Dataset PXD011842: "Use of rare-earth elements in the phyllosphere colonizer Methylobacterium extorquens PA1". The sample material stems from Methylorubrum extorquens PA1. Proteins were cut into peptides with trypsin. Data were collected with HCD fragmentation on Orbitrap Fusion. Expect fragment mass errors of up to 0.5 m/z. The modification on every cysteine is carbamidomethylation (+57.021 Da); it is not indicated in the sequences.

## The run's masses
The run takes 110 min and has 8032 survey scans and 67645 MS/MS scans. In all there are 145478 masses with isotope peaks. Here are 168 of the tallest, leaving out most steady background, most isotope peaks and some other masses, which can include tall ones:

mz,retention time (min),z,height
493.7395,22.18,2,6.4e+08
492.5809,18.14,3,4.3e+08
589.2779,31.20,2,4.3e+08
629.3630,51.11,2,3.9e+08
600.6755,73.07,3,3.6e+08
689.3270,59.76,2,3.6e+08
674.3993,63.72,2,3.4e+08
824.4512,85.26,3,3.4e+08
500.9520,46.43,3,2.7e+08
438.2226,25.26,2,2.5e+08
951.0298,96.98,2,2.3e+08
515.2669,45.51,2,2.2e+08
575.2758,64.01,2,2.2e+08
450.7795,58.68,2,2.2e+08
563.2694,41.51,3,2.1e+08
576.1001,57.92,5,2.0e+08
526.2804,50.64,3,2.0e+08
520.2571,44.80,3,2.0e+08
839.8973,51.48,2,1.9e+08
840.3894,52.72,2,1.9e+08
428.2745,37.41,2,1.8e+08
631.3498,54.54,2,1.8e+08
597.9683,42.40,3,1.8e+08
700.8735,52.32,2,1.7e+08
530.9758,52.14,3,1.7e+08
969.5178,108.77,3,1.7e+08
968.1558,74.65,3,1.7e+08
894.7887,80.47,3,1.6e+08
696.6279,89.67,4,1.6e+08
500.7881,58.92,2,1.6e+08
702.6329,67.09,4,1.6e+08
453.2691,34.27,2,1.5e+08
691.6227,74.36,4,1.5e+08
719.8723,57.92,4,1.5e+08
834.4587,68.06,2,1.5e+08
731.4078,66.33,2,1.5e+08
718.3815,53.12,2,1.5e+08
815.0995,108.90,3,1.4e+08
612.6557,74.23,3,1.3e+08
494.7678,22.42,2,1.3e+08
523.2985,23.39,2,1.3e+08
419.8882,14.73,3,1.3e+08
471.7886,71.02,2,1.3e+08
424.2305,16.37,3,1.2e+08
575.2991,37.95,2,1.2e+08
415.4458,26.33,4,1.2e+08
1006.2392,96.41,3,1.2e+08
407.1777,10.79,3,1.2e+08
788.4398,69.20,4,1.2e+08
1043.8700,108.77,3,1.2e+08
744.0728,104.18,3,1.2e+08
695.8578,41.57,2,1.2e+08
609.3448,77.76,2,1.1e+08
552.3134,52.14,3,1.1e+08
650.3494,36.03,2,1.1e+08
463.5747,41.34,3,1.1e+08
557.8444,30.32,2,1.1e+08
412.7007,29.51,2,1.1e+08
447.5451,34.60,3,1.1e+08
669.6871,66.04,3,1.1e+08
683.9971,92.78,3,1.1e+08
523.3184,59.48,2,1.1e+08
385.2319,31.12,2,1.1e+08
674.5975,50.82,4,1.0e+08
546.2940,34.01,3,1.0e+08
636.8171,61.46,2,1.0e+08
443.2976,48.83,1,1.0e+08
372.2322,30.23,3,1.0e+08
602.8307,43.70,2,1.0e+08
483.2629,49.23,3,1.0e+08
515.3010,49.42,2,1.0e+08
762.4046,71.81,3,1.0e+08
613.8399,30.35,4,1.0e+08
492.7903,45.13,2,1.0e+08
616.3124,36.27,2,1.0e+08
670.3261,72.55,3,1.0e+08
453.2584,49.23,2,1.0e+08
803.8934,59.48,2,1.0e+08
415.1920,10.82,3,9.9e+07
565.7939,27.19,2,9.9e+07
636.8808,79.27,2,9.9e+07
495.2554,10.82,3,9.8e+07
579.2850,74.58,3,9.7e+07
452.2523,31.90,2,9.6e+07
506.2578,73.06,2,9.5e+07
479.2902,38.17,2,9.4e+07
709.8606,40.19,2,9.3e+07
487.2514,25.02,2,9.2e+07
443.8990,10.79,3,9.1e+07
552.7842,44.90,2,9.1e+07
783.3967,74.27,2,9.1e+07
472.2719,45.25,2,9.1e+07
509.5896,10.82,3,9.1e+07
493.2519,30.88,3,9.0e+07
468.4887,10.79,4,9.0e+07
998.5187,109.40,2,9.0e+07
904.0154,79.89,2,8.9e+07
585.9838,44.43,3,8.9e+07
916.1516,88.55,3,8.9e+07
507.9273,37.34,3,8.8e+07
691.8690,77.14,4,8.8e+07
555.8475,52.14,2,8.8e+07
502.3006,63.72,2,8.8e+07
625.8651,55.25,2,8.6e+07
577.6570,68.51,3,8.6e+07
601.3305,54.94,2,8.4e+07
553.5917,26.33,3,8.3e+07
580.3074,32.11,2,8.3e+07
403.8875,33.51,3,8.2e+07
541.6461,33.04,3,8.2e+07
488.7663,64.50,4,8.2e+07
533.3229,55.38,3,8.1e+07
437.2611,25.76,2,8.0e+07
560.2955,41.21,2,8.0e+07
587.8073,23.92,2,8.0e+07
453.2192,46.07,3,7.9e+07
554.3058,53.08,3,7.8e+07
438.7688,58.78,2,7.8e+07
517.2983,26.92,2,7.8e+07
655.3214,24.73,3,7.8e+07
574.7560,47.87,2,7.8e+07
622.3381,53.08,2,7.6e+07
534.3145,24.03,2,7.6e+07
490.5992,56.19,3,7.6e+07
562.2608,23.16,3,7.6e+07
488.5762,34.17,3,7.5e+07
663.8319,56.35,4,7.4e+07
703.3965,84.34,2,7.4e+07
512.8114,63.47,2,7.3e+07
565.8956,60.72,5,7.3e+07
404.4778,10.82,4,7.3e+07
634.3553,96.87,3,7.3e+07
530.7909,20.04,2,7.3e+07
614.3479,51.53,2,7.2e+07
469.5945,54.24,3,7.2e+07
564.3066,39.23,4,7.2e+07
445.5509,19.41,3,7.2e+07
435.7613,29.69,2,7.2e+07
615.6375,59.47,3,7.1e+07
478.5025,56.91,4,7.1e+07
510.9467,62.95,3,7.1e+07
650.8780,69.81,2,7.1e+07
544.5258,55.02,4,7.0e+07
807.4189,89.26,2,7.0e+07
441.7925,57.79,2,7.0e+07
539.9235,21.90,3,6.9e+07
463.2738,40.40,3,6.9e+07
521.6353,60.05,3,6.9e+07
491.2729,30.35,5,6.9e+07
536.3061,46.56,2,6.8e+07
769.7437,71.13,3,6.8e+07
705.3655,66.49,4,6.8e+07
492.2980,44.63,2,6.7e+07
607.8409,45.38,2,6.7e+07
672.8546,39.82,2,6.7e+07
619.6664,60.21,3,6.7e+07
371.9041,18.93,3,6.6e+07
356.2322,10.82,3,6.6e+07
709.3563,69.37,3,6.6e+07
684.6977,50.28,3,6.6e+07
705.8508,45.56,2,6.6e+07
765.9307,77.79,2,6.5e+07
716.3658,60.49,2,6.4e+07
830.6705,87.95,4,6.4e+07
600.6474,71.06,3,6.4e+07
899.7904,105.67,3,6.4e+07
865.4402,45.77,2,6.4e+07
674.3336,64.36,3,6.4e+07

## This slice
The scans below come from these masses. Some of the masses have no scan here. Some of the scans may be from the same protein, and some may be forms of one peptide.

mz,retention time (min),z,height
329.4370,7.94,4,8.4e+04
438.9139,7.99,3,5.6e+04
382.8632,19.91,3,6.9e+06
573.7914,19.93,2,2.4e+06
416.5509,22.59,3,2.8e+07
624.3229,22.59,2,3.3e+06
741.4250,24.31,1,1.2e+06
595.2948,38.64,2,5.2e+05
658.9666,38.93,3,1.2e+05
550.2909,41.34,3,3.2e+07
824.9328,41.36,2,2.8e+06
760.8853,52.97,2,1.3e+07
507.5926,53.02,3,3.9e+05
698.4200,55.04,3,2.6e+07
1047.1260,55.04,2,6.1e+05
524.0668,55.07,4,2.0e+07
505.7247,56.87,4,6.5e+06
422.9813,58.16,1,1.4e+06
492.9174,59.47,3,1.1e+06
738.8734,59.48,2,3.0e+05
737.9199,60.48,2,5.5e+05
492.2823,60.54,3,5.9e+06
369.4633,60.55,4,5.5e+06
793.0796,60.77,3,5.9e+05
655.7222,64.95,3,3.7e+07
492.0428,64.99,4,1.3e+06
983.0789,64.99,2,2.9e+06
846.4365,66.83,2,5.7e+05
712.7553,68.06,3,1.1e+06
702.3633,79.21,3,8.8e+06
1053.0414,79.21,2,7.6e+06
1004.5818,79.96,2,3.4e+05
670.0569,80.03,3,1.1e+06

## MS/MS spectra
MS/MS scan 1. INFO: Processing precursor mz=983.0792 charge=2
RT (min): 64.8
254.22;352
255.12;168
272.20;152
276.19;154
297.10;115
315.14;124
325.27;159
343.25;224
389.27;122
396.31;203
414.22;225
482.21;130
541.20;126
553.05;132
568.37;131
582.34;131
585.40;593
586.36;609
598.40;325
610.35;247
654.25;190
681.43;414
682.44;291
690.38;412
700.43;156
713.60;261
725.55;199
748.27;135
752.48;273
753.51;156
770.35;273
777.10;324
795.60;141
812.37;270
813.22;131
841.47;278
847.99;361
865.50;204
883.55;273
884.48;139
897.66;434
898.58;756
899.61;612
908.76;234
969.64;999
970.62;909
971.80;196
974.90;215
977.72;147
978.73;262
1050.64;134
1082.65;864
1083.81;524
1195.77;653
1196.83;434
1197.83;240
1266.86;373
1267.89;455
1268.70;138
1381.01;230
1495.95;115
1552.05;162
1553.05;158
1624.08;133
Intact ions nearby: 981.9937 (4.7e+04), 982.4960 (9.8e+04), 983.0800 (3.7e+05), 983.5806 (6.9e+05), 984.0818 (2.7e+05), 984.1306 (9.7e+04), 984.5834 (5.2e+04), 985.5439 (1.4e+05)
Ranking:
* ATVAAGDLALIAGQKPVITR	almost certain
From: Large ribosomal subunit protein uL5 (rplE, A0A1S1P4W9, Methylorubrum extorquens)
Peak identities:
969.64	y9
1082.65	y10
898.58	y8
1195.77	y11
586.36	b7
585.40	y5
1083.81	y10 M+1
1196.83	y11 M+1
681.43	b8-H2O
690.38	y13++
1266.86	y12
847.99	y17++
254.22	b3-H2O
598.40	y11++
841.47	y7
752.48	b9-H2O
770.35	b9
883.55	b10
713.60	y6
414.22	b5
343.25	b4
865.50	b10-H2O
396.31	b5-H2O
1552.05	y15
325.27	b4-H2O
1553.05	y15 M+1
753.51	b9-H2O M+1
276.19	y2
272.20	b3
884.48	b10 M+1
748.27	y14++
568.37	y5-NH3 or b7-H2O
315.14	a4
389.27	y3

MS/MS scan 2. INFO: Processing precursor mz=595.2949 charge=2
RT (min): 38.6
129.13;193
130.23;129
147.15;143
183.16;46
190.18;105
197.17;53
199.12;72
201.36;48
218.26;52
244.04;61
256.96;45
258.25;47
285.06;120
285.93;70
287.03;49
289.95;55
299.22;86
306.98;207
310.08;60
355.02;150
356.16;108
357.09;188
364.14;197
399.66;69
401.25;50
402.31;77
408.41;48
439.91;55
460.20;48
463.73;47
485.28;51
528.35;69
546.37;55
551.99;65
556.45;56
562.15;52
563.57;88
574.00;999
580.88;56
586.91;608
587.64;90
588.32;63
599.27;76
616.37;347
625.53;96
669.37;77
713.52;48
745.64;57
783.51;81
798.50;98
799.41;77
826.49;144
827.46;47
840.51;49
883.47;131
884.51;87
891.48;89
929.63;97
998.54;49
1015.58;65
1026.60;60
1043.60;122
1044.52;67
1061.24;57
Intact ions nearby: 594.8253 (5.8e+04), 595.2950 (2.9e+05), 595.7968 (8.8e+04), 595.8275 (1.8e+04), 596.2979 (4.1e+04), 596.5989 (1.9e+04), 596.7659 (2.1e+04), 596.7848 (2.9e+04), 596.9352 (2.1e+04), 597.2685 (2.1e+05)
Ranking:
* (+43.01)-VREGMPIGCK	more likely than not
From: Large ribosomal subunit protein uL5 (rplE, A0A1S1P4W9, Methylorubrum extorquens), if the peptide is right
Peak identities:
616.37	b5
364.14	y3
129.13	y1-H2O
826.49	b7
147.15	y1
883.47	b8
1043.60	b9
798.50	a7
891.48	y8
884.51	b8 M+1
299.22	b2
599.27	b5-NH3
1044.52	b9 M+1
588.32	a5
485.28	b4
713.52	b6
460.20	y4-NH3
827.46	b7 M+1

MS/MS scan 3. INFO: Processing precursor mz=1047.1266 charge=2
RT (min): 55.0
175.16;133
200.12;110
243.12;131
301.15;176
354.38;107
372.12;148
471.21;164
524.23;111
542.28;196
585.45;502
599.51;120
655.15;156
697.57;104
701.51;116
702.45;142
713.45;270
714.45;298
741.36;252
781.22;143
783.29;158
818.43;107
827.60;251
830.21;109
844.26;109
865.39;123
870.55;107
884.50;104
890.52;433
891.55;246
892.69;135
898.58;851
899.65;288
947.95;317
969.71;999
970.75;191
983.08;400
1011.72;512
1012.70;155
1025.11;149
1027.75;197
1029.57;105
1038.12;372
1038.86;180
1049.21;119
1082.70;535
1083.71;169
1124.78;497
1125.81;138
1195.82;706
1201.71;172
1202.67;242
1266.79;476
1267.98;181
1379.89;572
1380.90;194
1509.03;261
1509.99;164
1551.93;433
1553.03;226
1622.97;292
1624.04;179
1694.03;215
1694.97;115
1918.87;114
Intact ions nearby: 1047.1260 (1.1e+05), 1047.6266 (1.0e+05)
Compared with scan 1, the neutral mass is about 128.09 Da heavier. The peaks in common include that scan's y5, y6, y9, y10, y11, y12 and y15. Shifted by that mass: that scan's b4 to 471.21 (b5 here), b5 to 542.28 (b6 here), b7 to 714.45 (b8 here), b10 to 1011.72 (b11 here).
Ranking:
* KATVAAGDLALIAGQKPVITR	almost certain
From: Large ribosomal subunit protein uL5 (rplE, A0A1S1P4W9, Methylorubrum extorquens)
Peak identities:
969.71	y9
898.58	y8 or b10
1195.82	y11
1379.89	y13
1082.70	y10
1011.72	b11
585.45	y5
1124.78	b12
1266.79	y12
1551.93	y15
983.08	y20++
1038.12	parent-H2O++
947.95	y19++
714.45	b8
1622.97	y16
713.45	y6
1509.03	b16
827.60	b9
1553.03	y15 M+1
1694.03	y17
542.28	b6
970.75	y9 M+1
1267.98	y12 M+1
1624.04	y16 M+1
301.15	b3
1083.71	y10 M+1
1509.99	b16 M+1
471.21	b5
1012.70	b11 M+1
1125.81	b12 M+1
175.16	y1
599.51	b7
1694.97	y17 M+1
524.23	b6-H2O
200.12	b2
870.55	a10
697.57	b8-NH3

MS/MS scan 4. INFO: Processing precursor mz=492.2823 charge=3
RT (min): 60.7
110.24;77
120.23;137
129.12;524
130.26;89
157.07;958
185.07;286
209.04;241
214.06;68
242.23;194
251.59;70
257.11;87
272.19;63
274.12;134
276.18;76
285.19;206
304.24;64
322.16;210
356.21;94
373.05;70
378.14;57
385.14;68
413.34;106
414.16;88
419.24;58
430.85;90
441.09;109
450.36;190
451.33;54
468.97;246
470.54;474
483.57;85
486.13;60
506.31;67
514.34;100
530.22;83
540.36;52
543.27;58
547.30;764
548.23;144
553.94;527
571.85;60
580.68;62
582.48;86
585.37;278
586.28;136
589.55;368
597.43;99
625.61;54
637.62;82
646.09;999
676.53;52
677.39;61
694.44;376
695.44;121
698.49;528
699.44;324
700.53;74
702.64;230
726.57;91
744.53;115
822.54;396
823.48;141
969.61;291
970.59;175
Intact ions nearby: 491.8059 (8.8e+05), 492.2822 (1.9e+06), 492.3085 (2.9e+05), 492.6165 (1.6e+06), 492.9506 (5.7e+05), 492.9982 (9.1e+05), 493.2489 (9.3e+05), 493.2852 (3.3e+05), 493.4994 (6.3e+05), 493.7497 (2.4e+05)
Ranking:
* ALLAHFKFPFRQ	almost certain
From: Large ribosomal subunit protein uL5 (rplE, A0A1S1P4W9, Methylorubrum extorquens)
Peak identities:
646.09	y10++
157.07	a2
547.30	y4
553.94	y8++
129.12	y1-H2O
822.54	y6
694.44	y5
589.55	y9++
969.61	y7
468.97	y11+++
702.64	y11++
285.19	y2-H2O
450.36	y3
970.59	y7 M+1
548.23	y4 M+1
823.48	y6 M+1
120.23	F immonium
695.44	y5 M+1
110.24	H immonium
506.31	b5
677.39	y5-NH3
451.33	y3 M+1

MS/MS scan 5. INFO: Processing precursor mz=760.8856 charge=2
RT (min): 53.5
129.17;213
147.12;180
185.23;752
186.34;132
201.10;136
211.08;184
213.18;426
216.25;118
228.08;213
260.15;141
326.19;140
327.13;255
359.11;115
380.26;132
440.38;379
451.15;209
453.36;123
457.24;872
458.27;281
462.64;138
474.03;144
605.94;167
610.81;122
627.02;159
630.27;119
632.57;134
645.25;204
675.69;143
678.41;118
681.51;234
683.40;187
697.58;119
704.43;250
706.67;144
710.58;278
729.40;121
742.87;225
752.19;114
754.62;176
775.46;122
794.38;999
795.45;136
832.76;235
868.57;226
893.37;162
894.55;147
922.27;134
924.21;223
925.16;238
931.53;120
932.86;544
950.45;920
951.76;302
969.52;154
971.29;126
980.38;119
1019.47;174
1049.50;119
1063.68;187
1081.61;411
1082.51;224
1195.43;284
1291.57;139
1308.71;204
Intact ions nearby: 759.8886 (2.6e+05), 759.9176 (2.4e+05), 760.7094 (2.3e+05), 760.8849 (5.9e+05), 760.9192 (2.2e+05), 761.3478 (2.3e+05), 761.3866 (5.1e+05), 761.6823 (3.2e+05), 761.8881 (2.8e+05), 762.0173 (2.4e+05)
Ranking:
* IVINMGVGESTADSK	almost certain
From: Large ribosomal subunit protein uL5 (rplE, A0A1S1P4W9, Methylorubrum extorquens)
Peak identities:
794.38	y8
950.45	y10
185.23	a2
213.18	b2
1081.61	y11
440.38	b4
1195.43	y12
704.43	y14++
1082.51	y11 M+1
129.17	y1-H2O
1308.71	y13
147.12	y1
893.37	y9
326.19	b3
1291.57	y13-NH3
795.45	y8 M+1
752.19	parent-H2O++

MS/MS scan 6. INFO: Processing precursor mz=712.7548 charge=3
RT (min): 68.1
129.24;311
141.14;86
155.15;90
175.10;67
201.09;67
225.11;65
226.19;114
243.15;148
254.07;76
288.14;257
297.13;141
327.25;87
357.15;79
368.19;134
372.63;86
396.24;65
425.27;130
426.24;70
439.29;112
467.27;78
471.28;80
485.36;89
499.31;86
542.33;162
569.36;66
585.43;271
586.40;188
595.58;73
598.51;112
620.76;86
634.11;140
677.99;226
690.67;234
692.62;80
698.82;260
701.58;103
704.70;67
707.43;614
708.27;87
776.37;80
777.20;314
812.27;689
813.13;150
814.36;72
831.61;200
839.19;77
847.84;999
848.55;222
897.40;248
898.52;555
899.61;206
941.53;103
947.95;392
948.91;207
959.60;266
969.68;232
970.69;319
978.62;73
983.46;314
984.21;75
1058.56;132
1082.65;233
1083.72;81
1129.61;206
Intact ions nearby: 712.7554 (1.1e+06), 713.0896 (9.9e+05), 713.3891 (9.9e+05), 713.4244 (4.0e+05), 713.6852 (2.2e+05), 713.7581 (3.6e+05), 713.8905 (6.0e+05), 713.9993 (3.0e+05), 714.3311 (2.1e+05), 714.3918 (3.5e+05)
Relative to scan 3, this peptide measures about 43.00 Da heavier. The peaks in common include that scan's y1, y9, y10, y19++ and y20++. Shifted by that mass: scan 3's b2 to 243.15.
Ranking:
* K(+43.01)ATVAAGDLALIAGQKPVITR	about even
* (+43.01)-KATVAAGDLALIAGQKPVITR	less likely
Positional isomers that this scan does not fully resolve.
From: Large ribosomal subunit protein uL5 (rplE, A0A1S1P4W9, Methylorubrum extorquens)
Peak identities for the first candidate:
847.84	y17++
812.27	y16++
898.52	y8
947.95	y19++
983.46	y20++
585.43	y5 or b6
897.40	y18++
690.67	y13++
1082.65	y10
969.68	y9
899.61	y8 M+1
243.15	b2
634.11	y12++
425.27	b4-H2O
226.19	b2-NH3
598.51	y11++ or y18+++
941.53	b10
485.36	y9++
327.25	b3-NH3
499.31	y14+++
1083.72	y10 M+1
357.15	y6++
175.10	y1
225.11	b2-H2O

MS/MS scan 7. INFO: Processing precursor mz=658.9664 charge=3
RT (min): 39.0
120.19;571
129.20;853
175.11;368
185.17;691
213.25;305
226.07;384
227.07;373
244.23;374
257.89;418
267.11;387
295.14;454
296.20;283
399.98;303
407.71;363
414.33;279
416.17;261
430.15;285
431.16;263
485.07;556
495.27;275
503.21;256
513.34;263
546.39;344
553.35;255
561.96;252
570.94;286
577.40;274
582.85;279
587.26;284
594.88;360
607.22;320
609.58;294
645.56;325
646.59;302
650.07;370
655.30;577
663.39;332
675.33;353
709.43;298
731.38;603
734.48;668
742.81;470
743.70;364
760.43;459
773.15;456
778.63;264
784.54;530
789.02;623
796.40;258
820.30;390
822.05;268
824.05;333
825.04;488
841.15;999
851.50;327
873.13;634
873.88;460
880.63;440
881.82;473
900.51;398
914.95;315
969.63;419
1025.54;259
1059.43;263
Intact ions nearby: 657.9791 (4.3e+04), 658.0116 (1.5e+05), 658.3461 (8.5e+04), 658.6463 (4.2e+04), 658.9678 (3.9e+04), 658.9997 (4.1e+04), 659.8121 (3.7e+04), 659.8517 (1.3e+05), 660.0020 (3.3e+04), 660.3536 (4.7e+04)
Ranking: none found

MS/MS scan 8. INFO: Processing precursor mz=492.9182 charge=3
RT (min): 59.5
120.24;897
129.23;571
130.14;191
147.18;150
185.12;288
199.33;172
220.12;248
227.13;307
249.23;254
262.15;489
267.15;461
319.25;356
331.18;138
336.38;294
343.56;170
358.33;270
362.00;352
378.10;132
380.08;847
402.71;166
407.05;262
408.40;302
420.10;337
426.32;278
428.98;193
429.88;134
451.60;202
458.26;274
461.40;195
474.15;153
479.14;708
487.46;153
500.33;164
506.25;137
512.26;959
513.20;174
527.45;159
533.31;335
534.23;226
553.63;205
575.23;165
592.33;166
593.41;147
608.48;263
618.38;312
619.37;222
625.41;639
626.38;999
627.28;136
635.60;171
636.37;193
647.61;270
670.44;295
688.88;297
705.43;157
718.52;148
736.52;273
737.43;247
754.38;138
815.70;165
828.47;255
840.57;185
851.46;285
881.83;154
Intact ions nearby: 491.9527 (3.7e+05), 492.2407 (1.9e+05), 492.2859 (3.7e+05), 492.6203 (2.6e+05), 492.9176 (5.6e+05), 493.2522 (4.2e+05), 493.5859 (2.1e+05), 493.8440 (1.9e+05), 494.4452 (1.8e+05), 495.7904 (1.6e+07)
Ranking:
* EHLVFPEISYDK	almost certain
From: Large ribosomal subunit protein uL5 (rplE, A0A1S1P4W9, Methylorubrum extorquens)
Peak identities:
626.38	b5
512.26	y4
120.24	F immonium
380.08	b3
479.14	b4
625.41	y5
129.23	y1-H2O
262.15	y2
267.15	b2
362.00	b6++
851.46	y7
426.32	y7++
608.48	b10++
513.20	y4 M+1
705.43	b6-H2O
147.18	y1
754.38	y6
627.28	b5 M+1

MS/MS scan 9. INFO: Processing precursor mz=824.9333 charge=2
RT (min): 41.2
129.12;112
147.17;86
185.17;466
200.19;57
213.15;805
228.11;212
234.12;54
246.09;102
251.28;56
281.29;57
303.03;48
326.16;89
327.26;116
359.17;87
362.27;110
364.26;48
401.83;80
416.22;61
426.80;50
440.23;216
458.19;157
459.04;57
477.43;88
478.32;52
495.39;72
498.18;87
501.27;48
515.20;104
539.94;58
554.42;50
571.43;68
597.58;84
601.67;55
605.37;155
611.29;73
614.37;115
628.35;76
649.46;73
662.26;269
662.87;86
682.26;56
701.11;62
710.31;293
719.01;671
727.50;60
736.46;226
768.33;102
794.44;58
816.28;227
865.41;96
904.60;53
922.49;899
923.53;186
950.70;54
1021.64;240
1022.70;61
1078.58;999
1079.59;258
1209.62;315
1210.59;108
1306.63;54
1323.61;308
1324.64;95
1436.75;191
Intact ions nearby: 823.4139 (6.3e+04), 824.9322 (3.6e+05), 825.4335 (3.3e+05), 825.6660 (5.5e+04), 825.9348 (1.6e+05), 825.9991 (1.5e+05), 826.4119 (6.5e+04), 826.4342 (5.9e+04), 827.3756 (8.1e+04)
Compared with scan 5, this peptide measures about 128.10 Da heavier. Shared peaks include scan 5's b2, b3, b4 and y1. Shifted by that mass: scan 5's y8 to 922.49 (y9 here), y9 to 1021.64 (y10 here), y10 to 1078.58 (y11 here), y11 to 1209.62 (y12 here), y12 to 1323.61 (y13 here).
Ranking:
* IVINMGVGESTADSKK	almost certain
From: Large ribosomal subunit protein uL5 (rplE, A0A1S1P4W9, Methylorubrum extorquens)
Peak identities:
1078.58	y11
922.49	y9
213.15	b2
719.01	y14++
185.17	a2
1209.62	y12
1323.61	y13
662.26	y13++
1079.59	y11 M+1
1021.64	y10
816.28	parent-H2O++
736.46	y7
440.23	b4
1436.75	y14
923.53	y9 M+1
605.37	y12++
129.12	y1-H2O
362.27	y3
1210.59	y12 M+1
768.33	y15++
865.41	y8
1324.64	y13 M+1
326.16	b3
477.43	y4
147.17	y1
628.35	b6
611.29	b6-NH3
649.46	y6
571.43	b5
1022.70	y10 M+1
727.50	b7
539.94	y11++
1306.63	y13-NH3
904.60	y9-H2O
554.42	b5-NH3

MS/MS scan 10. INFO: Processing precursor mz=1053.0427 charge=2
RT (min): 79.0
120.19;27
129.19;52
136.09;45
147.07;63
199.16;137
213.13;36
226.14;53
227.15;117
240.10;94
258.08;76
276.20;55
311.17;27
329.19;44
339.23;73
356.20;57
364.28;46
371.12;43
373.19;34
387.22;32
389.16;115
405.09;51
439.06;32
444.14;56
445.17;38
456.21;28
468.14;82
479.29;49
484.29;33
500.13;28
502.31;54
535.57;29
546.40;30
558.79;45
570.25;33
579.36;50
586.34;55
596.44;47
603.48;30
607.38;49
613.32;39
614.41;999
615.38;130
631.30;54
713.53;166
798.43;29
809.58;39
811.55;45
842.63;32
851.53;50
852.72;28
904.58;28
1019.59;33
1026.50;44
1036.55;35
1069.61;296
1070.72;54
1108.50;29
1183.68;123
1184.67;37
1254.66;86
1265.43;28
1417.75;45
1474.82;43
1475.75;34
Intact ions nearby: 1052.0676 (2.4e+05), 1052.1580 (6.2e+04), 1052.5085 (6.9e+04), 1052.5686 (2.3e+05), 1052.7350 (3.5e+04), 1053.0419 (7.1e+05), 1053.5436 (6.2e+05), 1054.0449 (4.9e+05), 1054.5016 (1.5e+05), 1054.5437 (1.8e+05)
Ranking:
* LIEQFGYANPMQVPQIEK	almost certain
From: Large ribosomal subunit protein uL5 (rplE, A0A1S1P4W9, Methylorubrum extorquens)
Peak identities:
614.41	y5
1069.61	y9
713.53	y6
199.16	a2
615.38	y5 M+1
1183.68	y10
227.15	b2
389.16	y3
1254.66	y11
258.08	y2-H2O
147.07	y1
356.20	b3
276.20	y2
631.30	b5
1070.72	y9 M+1
129.19	y1-H2O
851.53	b7
596.44	y5-H2O
811.55	y14++
136.09	Y immonium
1417.75	y12
613.32	b5-H2O
1184.67	y10 M+1
1036.55	b9
484.29	b4
1019.59	b9-NH3
603.48	a5
456.21	a4
852.72	b7 M+1
904.58	b8-H2O
120.19	F immonium

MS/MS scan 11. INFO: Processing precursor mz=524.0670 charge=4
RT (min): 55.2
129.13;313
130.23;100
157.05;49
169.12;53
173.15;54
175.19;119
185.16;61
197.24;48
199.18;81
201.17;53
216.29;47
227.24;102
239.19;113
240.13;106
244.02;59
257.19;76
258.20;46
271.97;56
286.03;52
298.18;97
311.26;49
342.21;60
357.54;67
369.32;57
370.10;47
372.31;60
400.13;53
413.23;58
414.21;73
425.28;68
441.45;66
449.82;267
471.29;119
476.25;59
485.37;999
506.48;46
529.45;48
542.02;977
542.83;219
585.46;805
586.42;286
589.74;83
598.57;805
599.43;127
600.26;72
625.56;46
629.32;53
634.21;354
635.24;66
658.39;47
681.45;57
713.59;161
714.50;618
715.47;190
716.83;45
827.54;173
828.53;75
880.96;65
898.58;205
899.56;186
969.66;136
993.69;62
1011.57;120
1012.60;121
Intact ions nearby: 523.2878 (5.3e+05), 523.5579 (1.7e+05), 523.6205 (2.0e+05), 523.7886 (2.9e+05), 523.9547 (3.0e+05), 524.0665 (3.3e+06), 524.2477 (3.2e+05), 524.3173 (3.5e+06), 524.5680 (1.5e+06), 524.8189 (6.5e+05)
The same neutral mass as scan 3, in a different charge state and at about the same time. Recurring here: that scan's b5, b8, b9, b11, y1, y5, y6 and y9.
Ranking:
* KATVAAGDLALIAGQKPVITR	almost certain
From: Large ribosomal subunit protein uL5 (rplE, A0A1S1P4W9, Methylorubrum extorquens)
Peak identities:
485.37	y9++
542.02	y10++
585.46	y5
598.57	y11++ or b13++
714.50	b8
634.21	y12++
586.42	y5 M+1
449.82	b10++ or y8++
898.58	y8 or b10
715.47	b8 M+1
827.54	b9
713.59	y6
969.66	y9
1011.57	b11
471.29	b5
175.19	y1
828.53	b9 M+1
993.69	b11-H2O
506.48	b11++

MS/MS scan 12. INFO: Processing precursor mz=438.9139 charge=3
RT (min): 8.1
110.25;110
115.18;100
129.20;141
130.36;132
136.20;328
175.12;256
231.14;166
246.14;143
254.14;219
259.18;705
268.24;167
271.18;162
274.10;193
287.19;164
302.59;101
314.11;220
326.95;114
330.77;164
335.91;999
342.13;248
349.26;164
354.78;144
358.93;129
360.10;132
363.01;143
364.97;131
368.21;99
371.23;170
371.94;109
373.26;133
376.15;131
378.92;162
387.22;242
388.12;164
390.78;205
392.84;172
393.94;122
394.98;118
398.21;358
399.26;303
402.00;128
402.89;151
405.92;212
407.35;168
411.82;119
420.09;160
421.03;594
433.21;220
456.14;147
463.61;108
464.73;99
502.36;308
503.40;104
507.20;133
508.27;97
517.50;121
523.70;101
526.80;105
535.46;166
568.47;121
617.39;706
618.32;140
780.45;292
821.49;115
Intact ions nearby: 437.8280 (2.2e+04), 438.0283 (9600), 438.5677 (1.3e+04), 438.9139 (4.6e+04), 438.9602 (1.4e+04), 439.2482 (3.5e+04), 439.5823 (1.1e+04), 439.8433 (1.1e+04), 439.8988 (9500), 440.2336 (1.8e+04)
Ranking:
* LRKHYDEVVR	almost certain
From: Large ribosomal subunit protein uL5 (rplE, A0A1S1P4W9, Methylorubrum extorquens)
Peak identities:
617.39	y5
398.21	b3
136.20	Y immonium
502.36	y4
780.45	y6
175.12	y1
433.21	parent-H2O+++
390.78	y6++
274.10	y2
407.35	b6++
268.24	b4++
535.46	b4
618.32	y5 M+1
373.26	y3
110.25	H immonium
503.40	y4 M+1

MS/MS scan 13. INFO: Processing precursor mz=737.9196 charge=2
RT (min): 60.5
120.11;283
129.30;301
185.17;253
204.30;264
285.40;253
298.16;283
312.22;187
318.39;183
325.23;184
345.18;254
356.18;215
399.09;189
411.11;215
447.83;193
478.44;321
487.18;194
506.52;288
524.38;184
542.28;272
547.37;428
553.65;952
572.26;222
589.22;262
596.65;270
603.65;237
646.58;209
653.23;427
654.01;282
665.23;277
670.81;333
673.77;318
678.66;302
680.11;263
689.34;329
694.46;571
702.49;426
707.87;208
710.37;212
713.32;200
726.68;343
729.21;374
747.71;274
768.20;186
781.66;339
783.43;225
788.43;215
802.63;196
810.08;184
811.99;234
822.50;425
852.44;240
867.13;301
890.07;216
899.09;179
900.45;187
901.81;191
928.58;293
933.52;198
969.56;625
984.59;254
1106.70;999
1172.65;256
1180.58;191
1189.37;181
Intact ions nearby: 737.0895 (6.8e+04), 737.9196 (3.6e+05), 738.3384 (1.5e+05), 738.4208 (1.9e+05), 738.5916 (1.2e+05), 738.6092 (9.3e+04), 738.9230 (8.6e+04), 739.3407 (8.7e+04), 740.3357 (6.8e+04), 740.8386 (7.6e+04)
The same neutral mass as scan 4, at another charge and at about the same time. Recurring here: scan 4's b5, y4, y5, y6, y7 and y11++.
Ranking:
* ALLAHFKFPFRQ	almost certain
From: Large ribosomal subunit protein uL5 (rplE, A0A1S1P4W9, Methylorubrum extorquens)
Peak identities:
1106.70	y8
969.56	y7
694.46	y5
547.37	y4
653.23	b6
702.49	y11++
822.50	y6
729.21	parent-H2O++
781.66	b7
478.44	a5
928.58	b8
506.52	b5
120.11	F immonium
298.16	b3
1172.65	b10
185.17	b2

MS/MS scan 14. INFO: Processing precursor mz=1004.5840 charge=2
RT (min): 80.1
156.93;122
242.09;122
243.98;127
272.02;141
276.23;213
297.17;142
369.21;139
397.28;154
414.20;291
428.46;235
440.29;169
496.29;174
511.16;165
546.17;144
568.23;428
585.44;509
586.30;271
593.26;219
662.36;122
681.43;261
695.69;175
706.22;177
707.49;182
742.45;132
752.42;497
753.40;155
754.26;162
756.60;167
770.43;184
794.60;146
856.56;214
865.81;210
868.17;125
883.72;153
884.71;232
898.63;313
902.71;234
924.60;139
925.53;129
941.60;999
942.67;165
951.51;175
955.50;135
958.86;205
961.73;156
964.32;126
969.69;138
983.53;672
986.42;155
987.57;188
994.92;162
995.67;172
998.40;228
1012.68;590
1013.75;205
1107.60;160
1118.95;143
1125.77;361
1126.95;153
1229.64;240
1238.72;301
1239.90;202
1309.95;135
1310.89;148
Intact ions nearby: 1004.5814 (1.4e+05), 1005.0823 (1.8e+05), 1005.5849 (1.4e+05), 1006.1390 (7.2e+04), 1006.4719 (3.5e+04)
Compared with scan 1, the neutral mass is about 43.01 Da heavier. Recurring here: that scan's b5, b7, b9, y2 and y5. Moved by the same mass: that scan's y6 to 756.60, y7 to 884.71, y8 to 941.60, y9 to 1012.68, y10 to 1125.77.
Ranking:
* ATVAAGDLALIAGQK(+43.01)PVITR	highly likely
From: Large ribosomal subunit protein uL5 (rplE, A0A1S1P4W9, Methylorubrum extorquens)
Peak identities:
941.60	y8
1012.68	y9
585.44	y5
752.42	b9-H2O
568.23	b7-H2O
1125.77	y10
1238.72	y11
414.20	b5
586.30	b7
681.43	b8-H2O
884.71	y7
276.23	y2
1013.75	y9 M+1
1239.90	y11 M+1
770.43	b9
995.67	parent-H2O++
756.60	y6
942.67	y8 M+1
753.40	b9-H2O M+1
1126.95	y10 M+1
924.60	y8-NH3
1309.95	y12
742.45	a9

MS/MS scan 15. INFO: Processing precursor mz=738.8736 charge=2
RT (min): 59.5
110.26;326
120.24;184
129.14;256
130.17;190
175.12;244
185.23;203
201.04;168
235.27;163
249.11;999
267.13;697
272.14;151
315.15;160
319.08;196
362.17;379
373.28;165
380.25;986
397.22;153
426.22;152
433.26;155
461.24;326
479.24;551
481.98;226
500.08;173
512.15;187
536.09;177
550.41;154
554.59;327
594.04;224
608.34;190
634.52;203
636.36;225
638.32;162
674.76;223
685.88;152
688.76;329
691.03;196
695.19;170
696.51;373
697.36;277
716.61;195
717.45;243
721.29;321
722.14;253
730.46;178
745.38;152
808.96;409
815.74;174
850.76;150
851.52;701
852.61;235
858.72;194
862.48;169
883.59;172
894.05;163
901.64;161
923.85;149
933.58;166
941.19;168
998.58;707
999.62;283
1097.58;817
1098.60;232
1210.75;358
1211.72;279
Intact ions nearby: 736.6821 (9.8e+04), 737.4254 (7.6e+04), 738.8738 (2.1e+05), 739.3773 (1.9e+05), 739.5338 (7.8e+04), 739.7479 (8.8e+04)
Same neutral mass as scan 8, at another charge and at about the same time. Shared peaks include that scan's b2, b3, b4 and y7.
Ranking:
* EHLVFPEISYDK	almost certain
From: Large ribosomal subunit protein uL5 (rplE, A0A1S1P4W9, Methylorubrum extorquens)
Peak identities:
249.11	b2-H2O
380.25	b3
1097.58	y9
998.58	y8
851.52	y7
267.13	b2
479.24	b4
362.17	b3-H2O or b6++
1210.75	y10
461.24	b4-H2O
110.26	H immonium
999.62	y8 M+1
1211.72	y10 M+1
129.14	y1-H2O
852.61	y7 M+1
1098.60	y9 M+1
120.24	F immonium
500.08	y8++

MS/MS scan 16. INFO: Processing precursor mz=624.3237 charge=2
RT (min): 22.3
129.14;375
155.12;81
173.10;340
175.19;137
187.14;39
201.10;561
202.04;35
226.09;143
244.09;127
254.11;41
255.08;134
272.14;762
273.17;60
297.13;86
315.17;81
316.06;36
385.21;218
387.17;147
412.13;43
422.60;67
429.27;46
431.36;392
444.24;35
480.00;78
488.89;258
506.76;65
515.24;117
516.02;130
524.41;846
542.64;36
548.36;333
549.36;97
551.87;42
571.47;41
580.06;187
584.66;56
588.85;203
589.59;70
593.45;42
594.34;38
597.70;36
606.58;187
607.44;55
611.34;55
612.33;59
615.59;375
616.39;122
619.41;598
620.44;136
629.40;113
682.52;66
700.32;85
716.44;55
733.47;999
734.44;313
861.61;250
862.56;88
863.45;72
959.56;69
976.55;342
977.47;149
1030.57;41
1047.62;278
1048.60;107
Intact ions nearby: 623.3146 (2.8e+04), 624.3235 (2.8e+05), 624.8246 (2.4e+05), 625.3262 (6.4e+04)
Ranking:
* AEADKNAYIPR	almost certain
From: Large ribosomal subunit protein uL5 (rplE, A0A1S1P4W9, Methylorubrum extorquens)
Peak identities:
733.47	y6
524.41	y9++
272.14	b3 or y2
619.41	y5
201.10	b2
431.36	y7++
615.59	parent-H2O++
976.55	y8
173.10	a2
548.36	y4
734.44	y6 M+1
1047.62	y9
488.89	y8++ or b9++
861.61	y7
385.21	y3
588.85	y10++
580.06	y10-H2O++
977.47	y8 M+1
387.17	b4
175.19	y1
620.44	y5 M+1
244.09	a3
515.24	b5
629.40	b6
1048.60	y9 M+1
549.36	y4 M+1
862.56	y7 M+1
700.32	b7
315.17	b6++
863.45	b8
612.33	b6-NH3
611.34	b6-H2O
716.44	y6-NH3
1030.57	y9-NH3
254.11	b3-H2O

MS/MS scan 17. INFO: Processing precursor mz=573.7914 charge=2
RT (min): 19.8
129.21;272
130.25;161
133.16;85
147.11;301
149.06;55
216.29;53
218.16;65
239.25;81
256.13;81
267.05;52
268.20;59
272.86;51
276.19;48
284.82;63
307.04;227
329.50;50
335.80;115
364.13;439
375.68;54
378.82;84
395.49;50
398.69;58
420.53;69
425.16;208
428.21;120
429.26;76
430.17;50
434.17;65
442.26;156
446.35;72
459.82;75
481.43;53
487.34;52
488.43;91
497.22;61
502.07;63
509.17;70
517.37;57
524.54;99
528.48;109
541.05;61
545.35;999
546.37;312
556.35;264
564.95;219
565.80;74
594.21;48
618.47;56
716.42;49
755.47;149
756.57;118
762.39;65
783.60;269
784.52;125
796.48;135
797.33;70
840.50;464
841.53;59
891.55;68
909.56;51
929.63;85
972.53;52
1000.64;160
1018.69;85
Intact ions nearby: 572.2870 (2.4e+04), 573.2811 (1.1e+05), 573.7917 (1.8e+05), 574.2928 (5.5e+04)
Ranking:
* VREGMPIGCK	almost certain
From: Large ribosomal subunit protein uL5 (rplE, A0A1S1P4W9, Methylorubrum extorquens)
Peak identities:
840.50	b8
364.13	y3
147.11	y1
129.21	y1-H2O
783.60	b7
556.35	b5-NH3 or y5-H2O
307.04	y2
564.95	parent-H2O++
425.16	b4-NH3
1000.64	b9
442.26	b4
755.47	a7
784.52	b7 M+1
335.80	b6++
524.54	y9++
239.25	b2-NH3
256.13	b2
446.35	y8++
891.55	y8
762.39	y7
841.53	b8 M+1
972.53	a9

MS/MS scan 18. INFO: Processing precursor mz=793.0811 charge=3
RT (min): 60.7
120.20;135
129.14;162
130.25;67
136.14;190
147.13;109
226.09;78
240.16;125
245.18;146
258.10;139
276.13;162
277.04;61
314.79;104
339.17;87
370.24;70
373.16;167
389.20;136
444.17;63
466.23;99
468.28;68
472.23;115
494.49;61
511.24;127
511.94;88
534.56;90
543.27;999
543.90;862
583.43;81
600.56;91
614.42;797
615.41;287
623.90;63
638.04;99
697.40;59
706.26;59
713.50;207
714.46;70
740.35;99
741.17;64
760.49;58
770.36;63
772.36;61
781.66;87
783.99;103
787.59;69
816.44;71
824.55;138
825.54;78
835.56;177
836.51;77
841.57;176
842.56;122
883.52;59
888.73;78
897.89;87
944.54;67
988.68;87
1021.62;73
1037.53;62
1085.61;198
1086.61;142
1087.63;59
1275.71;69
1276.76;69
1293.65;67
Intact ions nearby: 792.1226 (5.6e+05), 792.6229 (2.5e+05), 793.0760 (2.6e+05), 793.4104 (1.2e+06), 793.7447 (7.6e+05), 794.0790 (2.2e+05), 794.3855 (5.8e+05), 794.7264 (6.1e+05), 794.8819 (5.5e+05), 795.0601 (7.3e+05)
Relative to scan 10, this peptide measures about 272.15 Da heavier. The peaks in common include that scan's y1, y2, y3, y5 and y6.
Ranking:
* QKLIEQFGYANPM(+15.99)QVPQIEK	almost certain
From: Large ribosomal subunit protein uL5 (rplE, A0A1S1P4W9, Methylorubrum extorquens)
Peak identities:
543.27	y9++
614.42	y5
615.41	y5 M+1
713.50	y6
1085.61	y9
136.14	Y immonium
841.57	y7
276.13	y2
129.14	y1-H2O or b2++
1086.61	y9 M+1
258.10	y2-H2O
389.20	y3
120.20	F immonium
240.16	b2-NH3
842.56	y7 M+1
147.13	y1
740.35	b6
638.04	b11-H2O++
600.56	y10++
988.68	y8
714.46	y6 M+1
370.24	b3
1275.71	b11-NH3
944.54	b8
883.52	y15++

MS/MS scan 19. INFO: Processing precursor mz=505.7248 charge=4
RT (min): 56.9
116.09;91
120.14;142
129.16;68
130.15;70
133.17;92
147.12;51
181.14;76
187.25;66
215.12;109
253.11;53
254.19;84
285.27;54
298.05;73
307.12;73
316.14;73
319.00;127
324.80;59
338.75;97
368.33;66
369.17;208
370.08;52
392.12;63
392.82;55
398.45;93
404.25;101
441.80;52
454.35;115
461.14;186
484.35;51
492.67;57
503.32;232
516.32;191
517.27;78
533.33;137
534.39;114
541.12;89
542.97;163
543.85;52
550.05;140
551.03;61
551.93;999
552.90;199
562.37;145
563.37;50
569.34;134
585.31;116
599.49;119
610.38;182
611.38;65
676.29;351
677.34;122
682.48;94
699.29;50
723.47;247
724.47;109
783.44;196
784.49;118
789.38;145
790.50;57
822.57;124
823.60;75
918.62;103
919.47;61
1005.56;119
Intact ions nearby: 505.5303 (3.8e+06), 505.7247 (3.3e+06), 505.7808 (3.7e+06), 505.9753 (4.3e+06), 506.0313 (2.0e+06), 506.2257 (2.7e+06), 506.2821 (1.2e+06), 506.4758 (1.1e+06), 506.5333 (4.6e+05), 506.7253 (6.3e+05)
Ranking: unassigned

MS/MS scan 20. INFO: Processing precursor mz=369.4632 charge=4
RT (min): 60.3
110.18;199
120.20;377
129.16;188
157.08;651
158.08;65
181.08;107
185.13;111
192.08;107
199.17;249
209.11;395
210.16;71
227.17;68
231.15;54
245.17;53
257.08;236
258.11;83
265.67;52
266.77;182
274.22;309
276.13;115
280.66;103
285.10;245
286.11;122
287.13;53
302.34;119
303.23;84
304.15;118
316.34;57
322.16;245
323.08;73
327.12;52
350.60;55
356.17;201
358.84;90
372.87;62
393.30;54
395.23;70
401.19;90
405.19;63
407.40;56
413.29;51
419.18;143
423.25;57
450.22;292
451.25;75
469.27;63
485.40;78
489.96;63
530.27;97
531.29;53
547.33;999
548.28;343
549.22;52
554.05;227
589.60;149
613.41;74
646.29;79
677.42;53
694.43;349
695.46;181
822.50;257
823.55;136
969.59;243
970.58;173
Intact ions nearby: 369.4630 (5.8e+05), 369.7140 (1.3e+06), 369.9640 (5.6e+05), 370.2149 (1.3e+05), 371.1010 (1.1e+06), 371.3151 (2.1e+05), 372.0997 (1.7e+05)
The same neutral mass as scan 13, at another charge and at about the same time. The peaks in common include that scan's b2, y4, y5, y6 and y7.
Ranking:
* ALLAHFKFPFRQ	almost certain
From: Large ribosomal subunit protein uL5 (rplE, A0A1S1P4W9, Methylorubrum extorquens)
Peak identities:
547.33	y4
157.08	a2
120.20	F immonium
694.43	y5
548.28	y4 M+1
274.22	y4++
450.22	y3
822.50	y6
285.10	y2-H2O
969.59	y7
554.05	y8++
110.18	H immonium
129.16	y1-H2O
695.46	y5 M+1
970.58	y7 M+1
589.60	y9++
823.55	y6 M+1
185.13	b2
530.27	y4-NH3
303.23	y2
485.40	y7++
451.25	y3 M+1
677.42	y5-NH3

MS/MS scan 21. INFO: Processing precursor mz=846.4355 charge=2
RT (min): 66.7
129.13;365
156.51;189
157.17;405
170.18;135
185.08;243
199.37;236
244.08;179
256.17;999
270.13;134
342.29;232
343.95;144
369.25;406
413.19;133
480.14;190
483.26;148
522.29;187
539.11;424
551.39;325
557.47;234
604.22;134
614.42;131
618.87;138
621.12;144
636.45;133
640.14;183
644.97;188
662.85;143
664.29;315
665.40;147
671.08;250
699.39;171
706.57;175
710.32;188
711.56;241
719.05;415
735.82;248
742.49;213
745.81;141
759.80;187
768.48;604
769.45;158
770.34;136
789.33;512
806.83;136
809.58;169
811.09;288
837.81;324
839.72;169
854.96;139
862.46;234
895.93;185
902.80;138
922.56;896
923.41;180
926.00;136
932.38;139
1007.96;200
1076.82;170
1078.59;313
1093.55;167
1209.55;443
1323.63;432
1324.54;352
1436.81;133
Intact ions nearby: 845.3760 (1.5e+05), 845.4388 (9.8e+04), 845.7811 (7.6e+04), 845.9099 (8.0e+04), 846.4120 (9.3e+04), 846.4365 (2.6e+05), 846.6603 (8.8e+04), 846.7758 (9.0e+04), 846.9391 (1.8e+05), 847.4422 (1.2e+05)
Ranking:
* (+43.01)-IVINMGVGESTADSKK	about even
From: Large ribosomal subunit protein uL5 (rplE, A0A1S1P4W9, Methylorubrum extorquens), if the peptide is right
Peak identities:
256.17	b2
922.56	y9
768.48	y15++
1209.55	y12
1323.63	y13
719.05	y14++
369.25	b3
157.17	b1
129.13	a1
1324.54	y13 M+1
837.81	parent-H2O++
1078.59	y11
742.49	a7
923.41	y9 M+1
483.26	b4
1436.81	y14
614.42	b5

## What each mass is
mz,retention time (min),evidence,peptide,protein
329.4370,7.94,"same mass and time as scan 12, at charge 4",LRKHYDEVVR,rplE
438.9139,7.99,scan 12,LRKHYDEVVR,rplE
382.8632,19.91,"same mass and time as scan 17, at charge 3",VREGMPIGCK,rplE
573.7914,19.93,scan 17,VREGMPIGCK,rplE
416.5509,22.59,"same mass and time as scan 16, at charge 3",AEADKNAYIPR,rplE
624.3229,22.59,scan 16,AEADKNAYIPR,rplE
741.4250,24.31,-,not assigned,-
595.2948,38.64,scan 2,(+43.01)-VREGMPIGCK (uncertain),"rplE, if the peptide is right"
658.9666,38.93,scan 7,not assigned,-
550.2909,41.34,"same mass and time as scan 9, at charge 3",IVINMGVGESTADSKK,rplE
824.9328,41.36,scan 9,IVINMGVGESTADSKK,rplE
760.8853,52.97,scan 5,IVINMGVGESTADSK,rplE
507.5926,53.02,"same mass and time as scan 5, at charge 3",IVINMGVGESTADSK,rplE
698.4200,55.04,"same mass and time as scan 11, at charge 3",KATVAAGDLALIAGQKPVITR,rplE
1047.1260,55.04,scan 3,KATVAAGDLALIAGQKPVITR,rplE
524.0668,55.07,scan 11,KATVAAGDLALIAGQKPVITR,rplE
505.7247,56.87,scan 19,not assigned,-
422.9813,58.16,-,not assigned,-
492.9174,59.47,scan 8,EHLVFPEISYDK,rplE
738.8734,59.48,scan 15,EHLVFPEISYDK,rplE
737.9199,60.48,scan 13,ALLAHFKFPFRQ,rplE
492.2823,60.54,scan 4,ALLAHFKFPFRQ,rplE
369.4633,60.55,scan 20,ALLAHFKFPFRQ,rplE
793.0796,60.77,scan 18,QKLIEQFGYANPM(+15.99)QVPQIEK,rplE
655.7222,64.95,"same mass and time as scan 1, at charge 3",ATVAAGDLALIAGQKPVITR,rplE
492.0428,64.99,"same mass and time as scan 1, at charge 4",ATVAAGDLALIAGQKPVITR,rplE
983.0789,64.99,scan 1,ATVAAGDLALIAGQKPVITR,rplE
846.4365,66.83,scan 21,(+43.01)-IVINMGVGESTADSKK (only a guess),"rplE, if the peptide is right"
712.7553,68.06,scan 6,K(+43.01)ATVAAGDLALIAGQKPVITR (site uncertain),rplE
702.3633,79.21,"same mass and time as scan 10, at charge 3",LIEQFGYANPMQVPQIEK,rplE
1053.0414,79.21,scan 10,LIEQFGYANPMQVPQIEK,rplE
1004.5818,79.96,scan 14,ATVAAGDLALIAGQK(+43.01)PVITR,rplE
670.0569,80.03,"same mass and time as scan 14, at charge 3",ATVAAGDLALIAGQK(+43.01)PVITR,rplE

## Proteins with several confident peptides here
- Scans 1, 3, 4, 5, 6, 8, 9, 10, 11, 12, 13, 14, 15, 16, 17, 18 and 20: 11 peptides of Large ribosomal subunit protein uL5 (rplE, A0A1S1P4W9, Methylorubrum extorquens). These scans cover residues 2-78, 88-97, 143-154 and 177-188 of its 188 residues. Scans 2 and 21 may belong here too.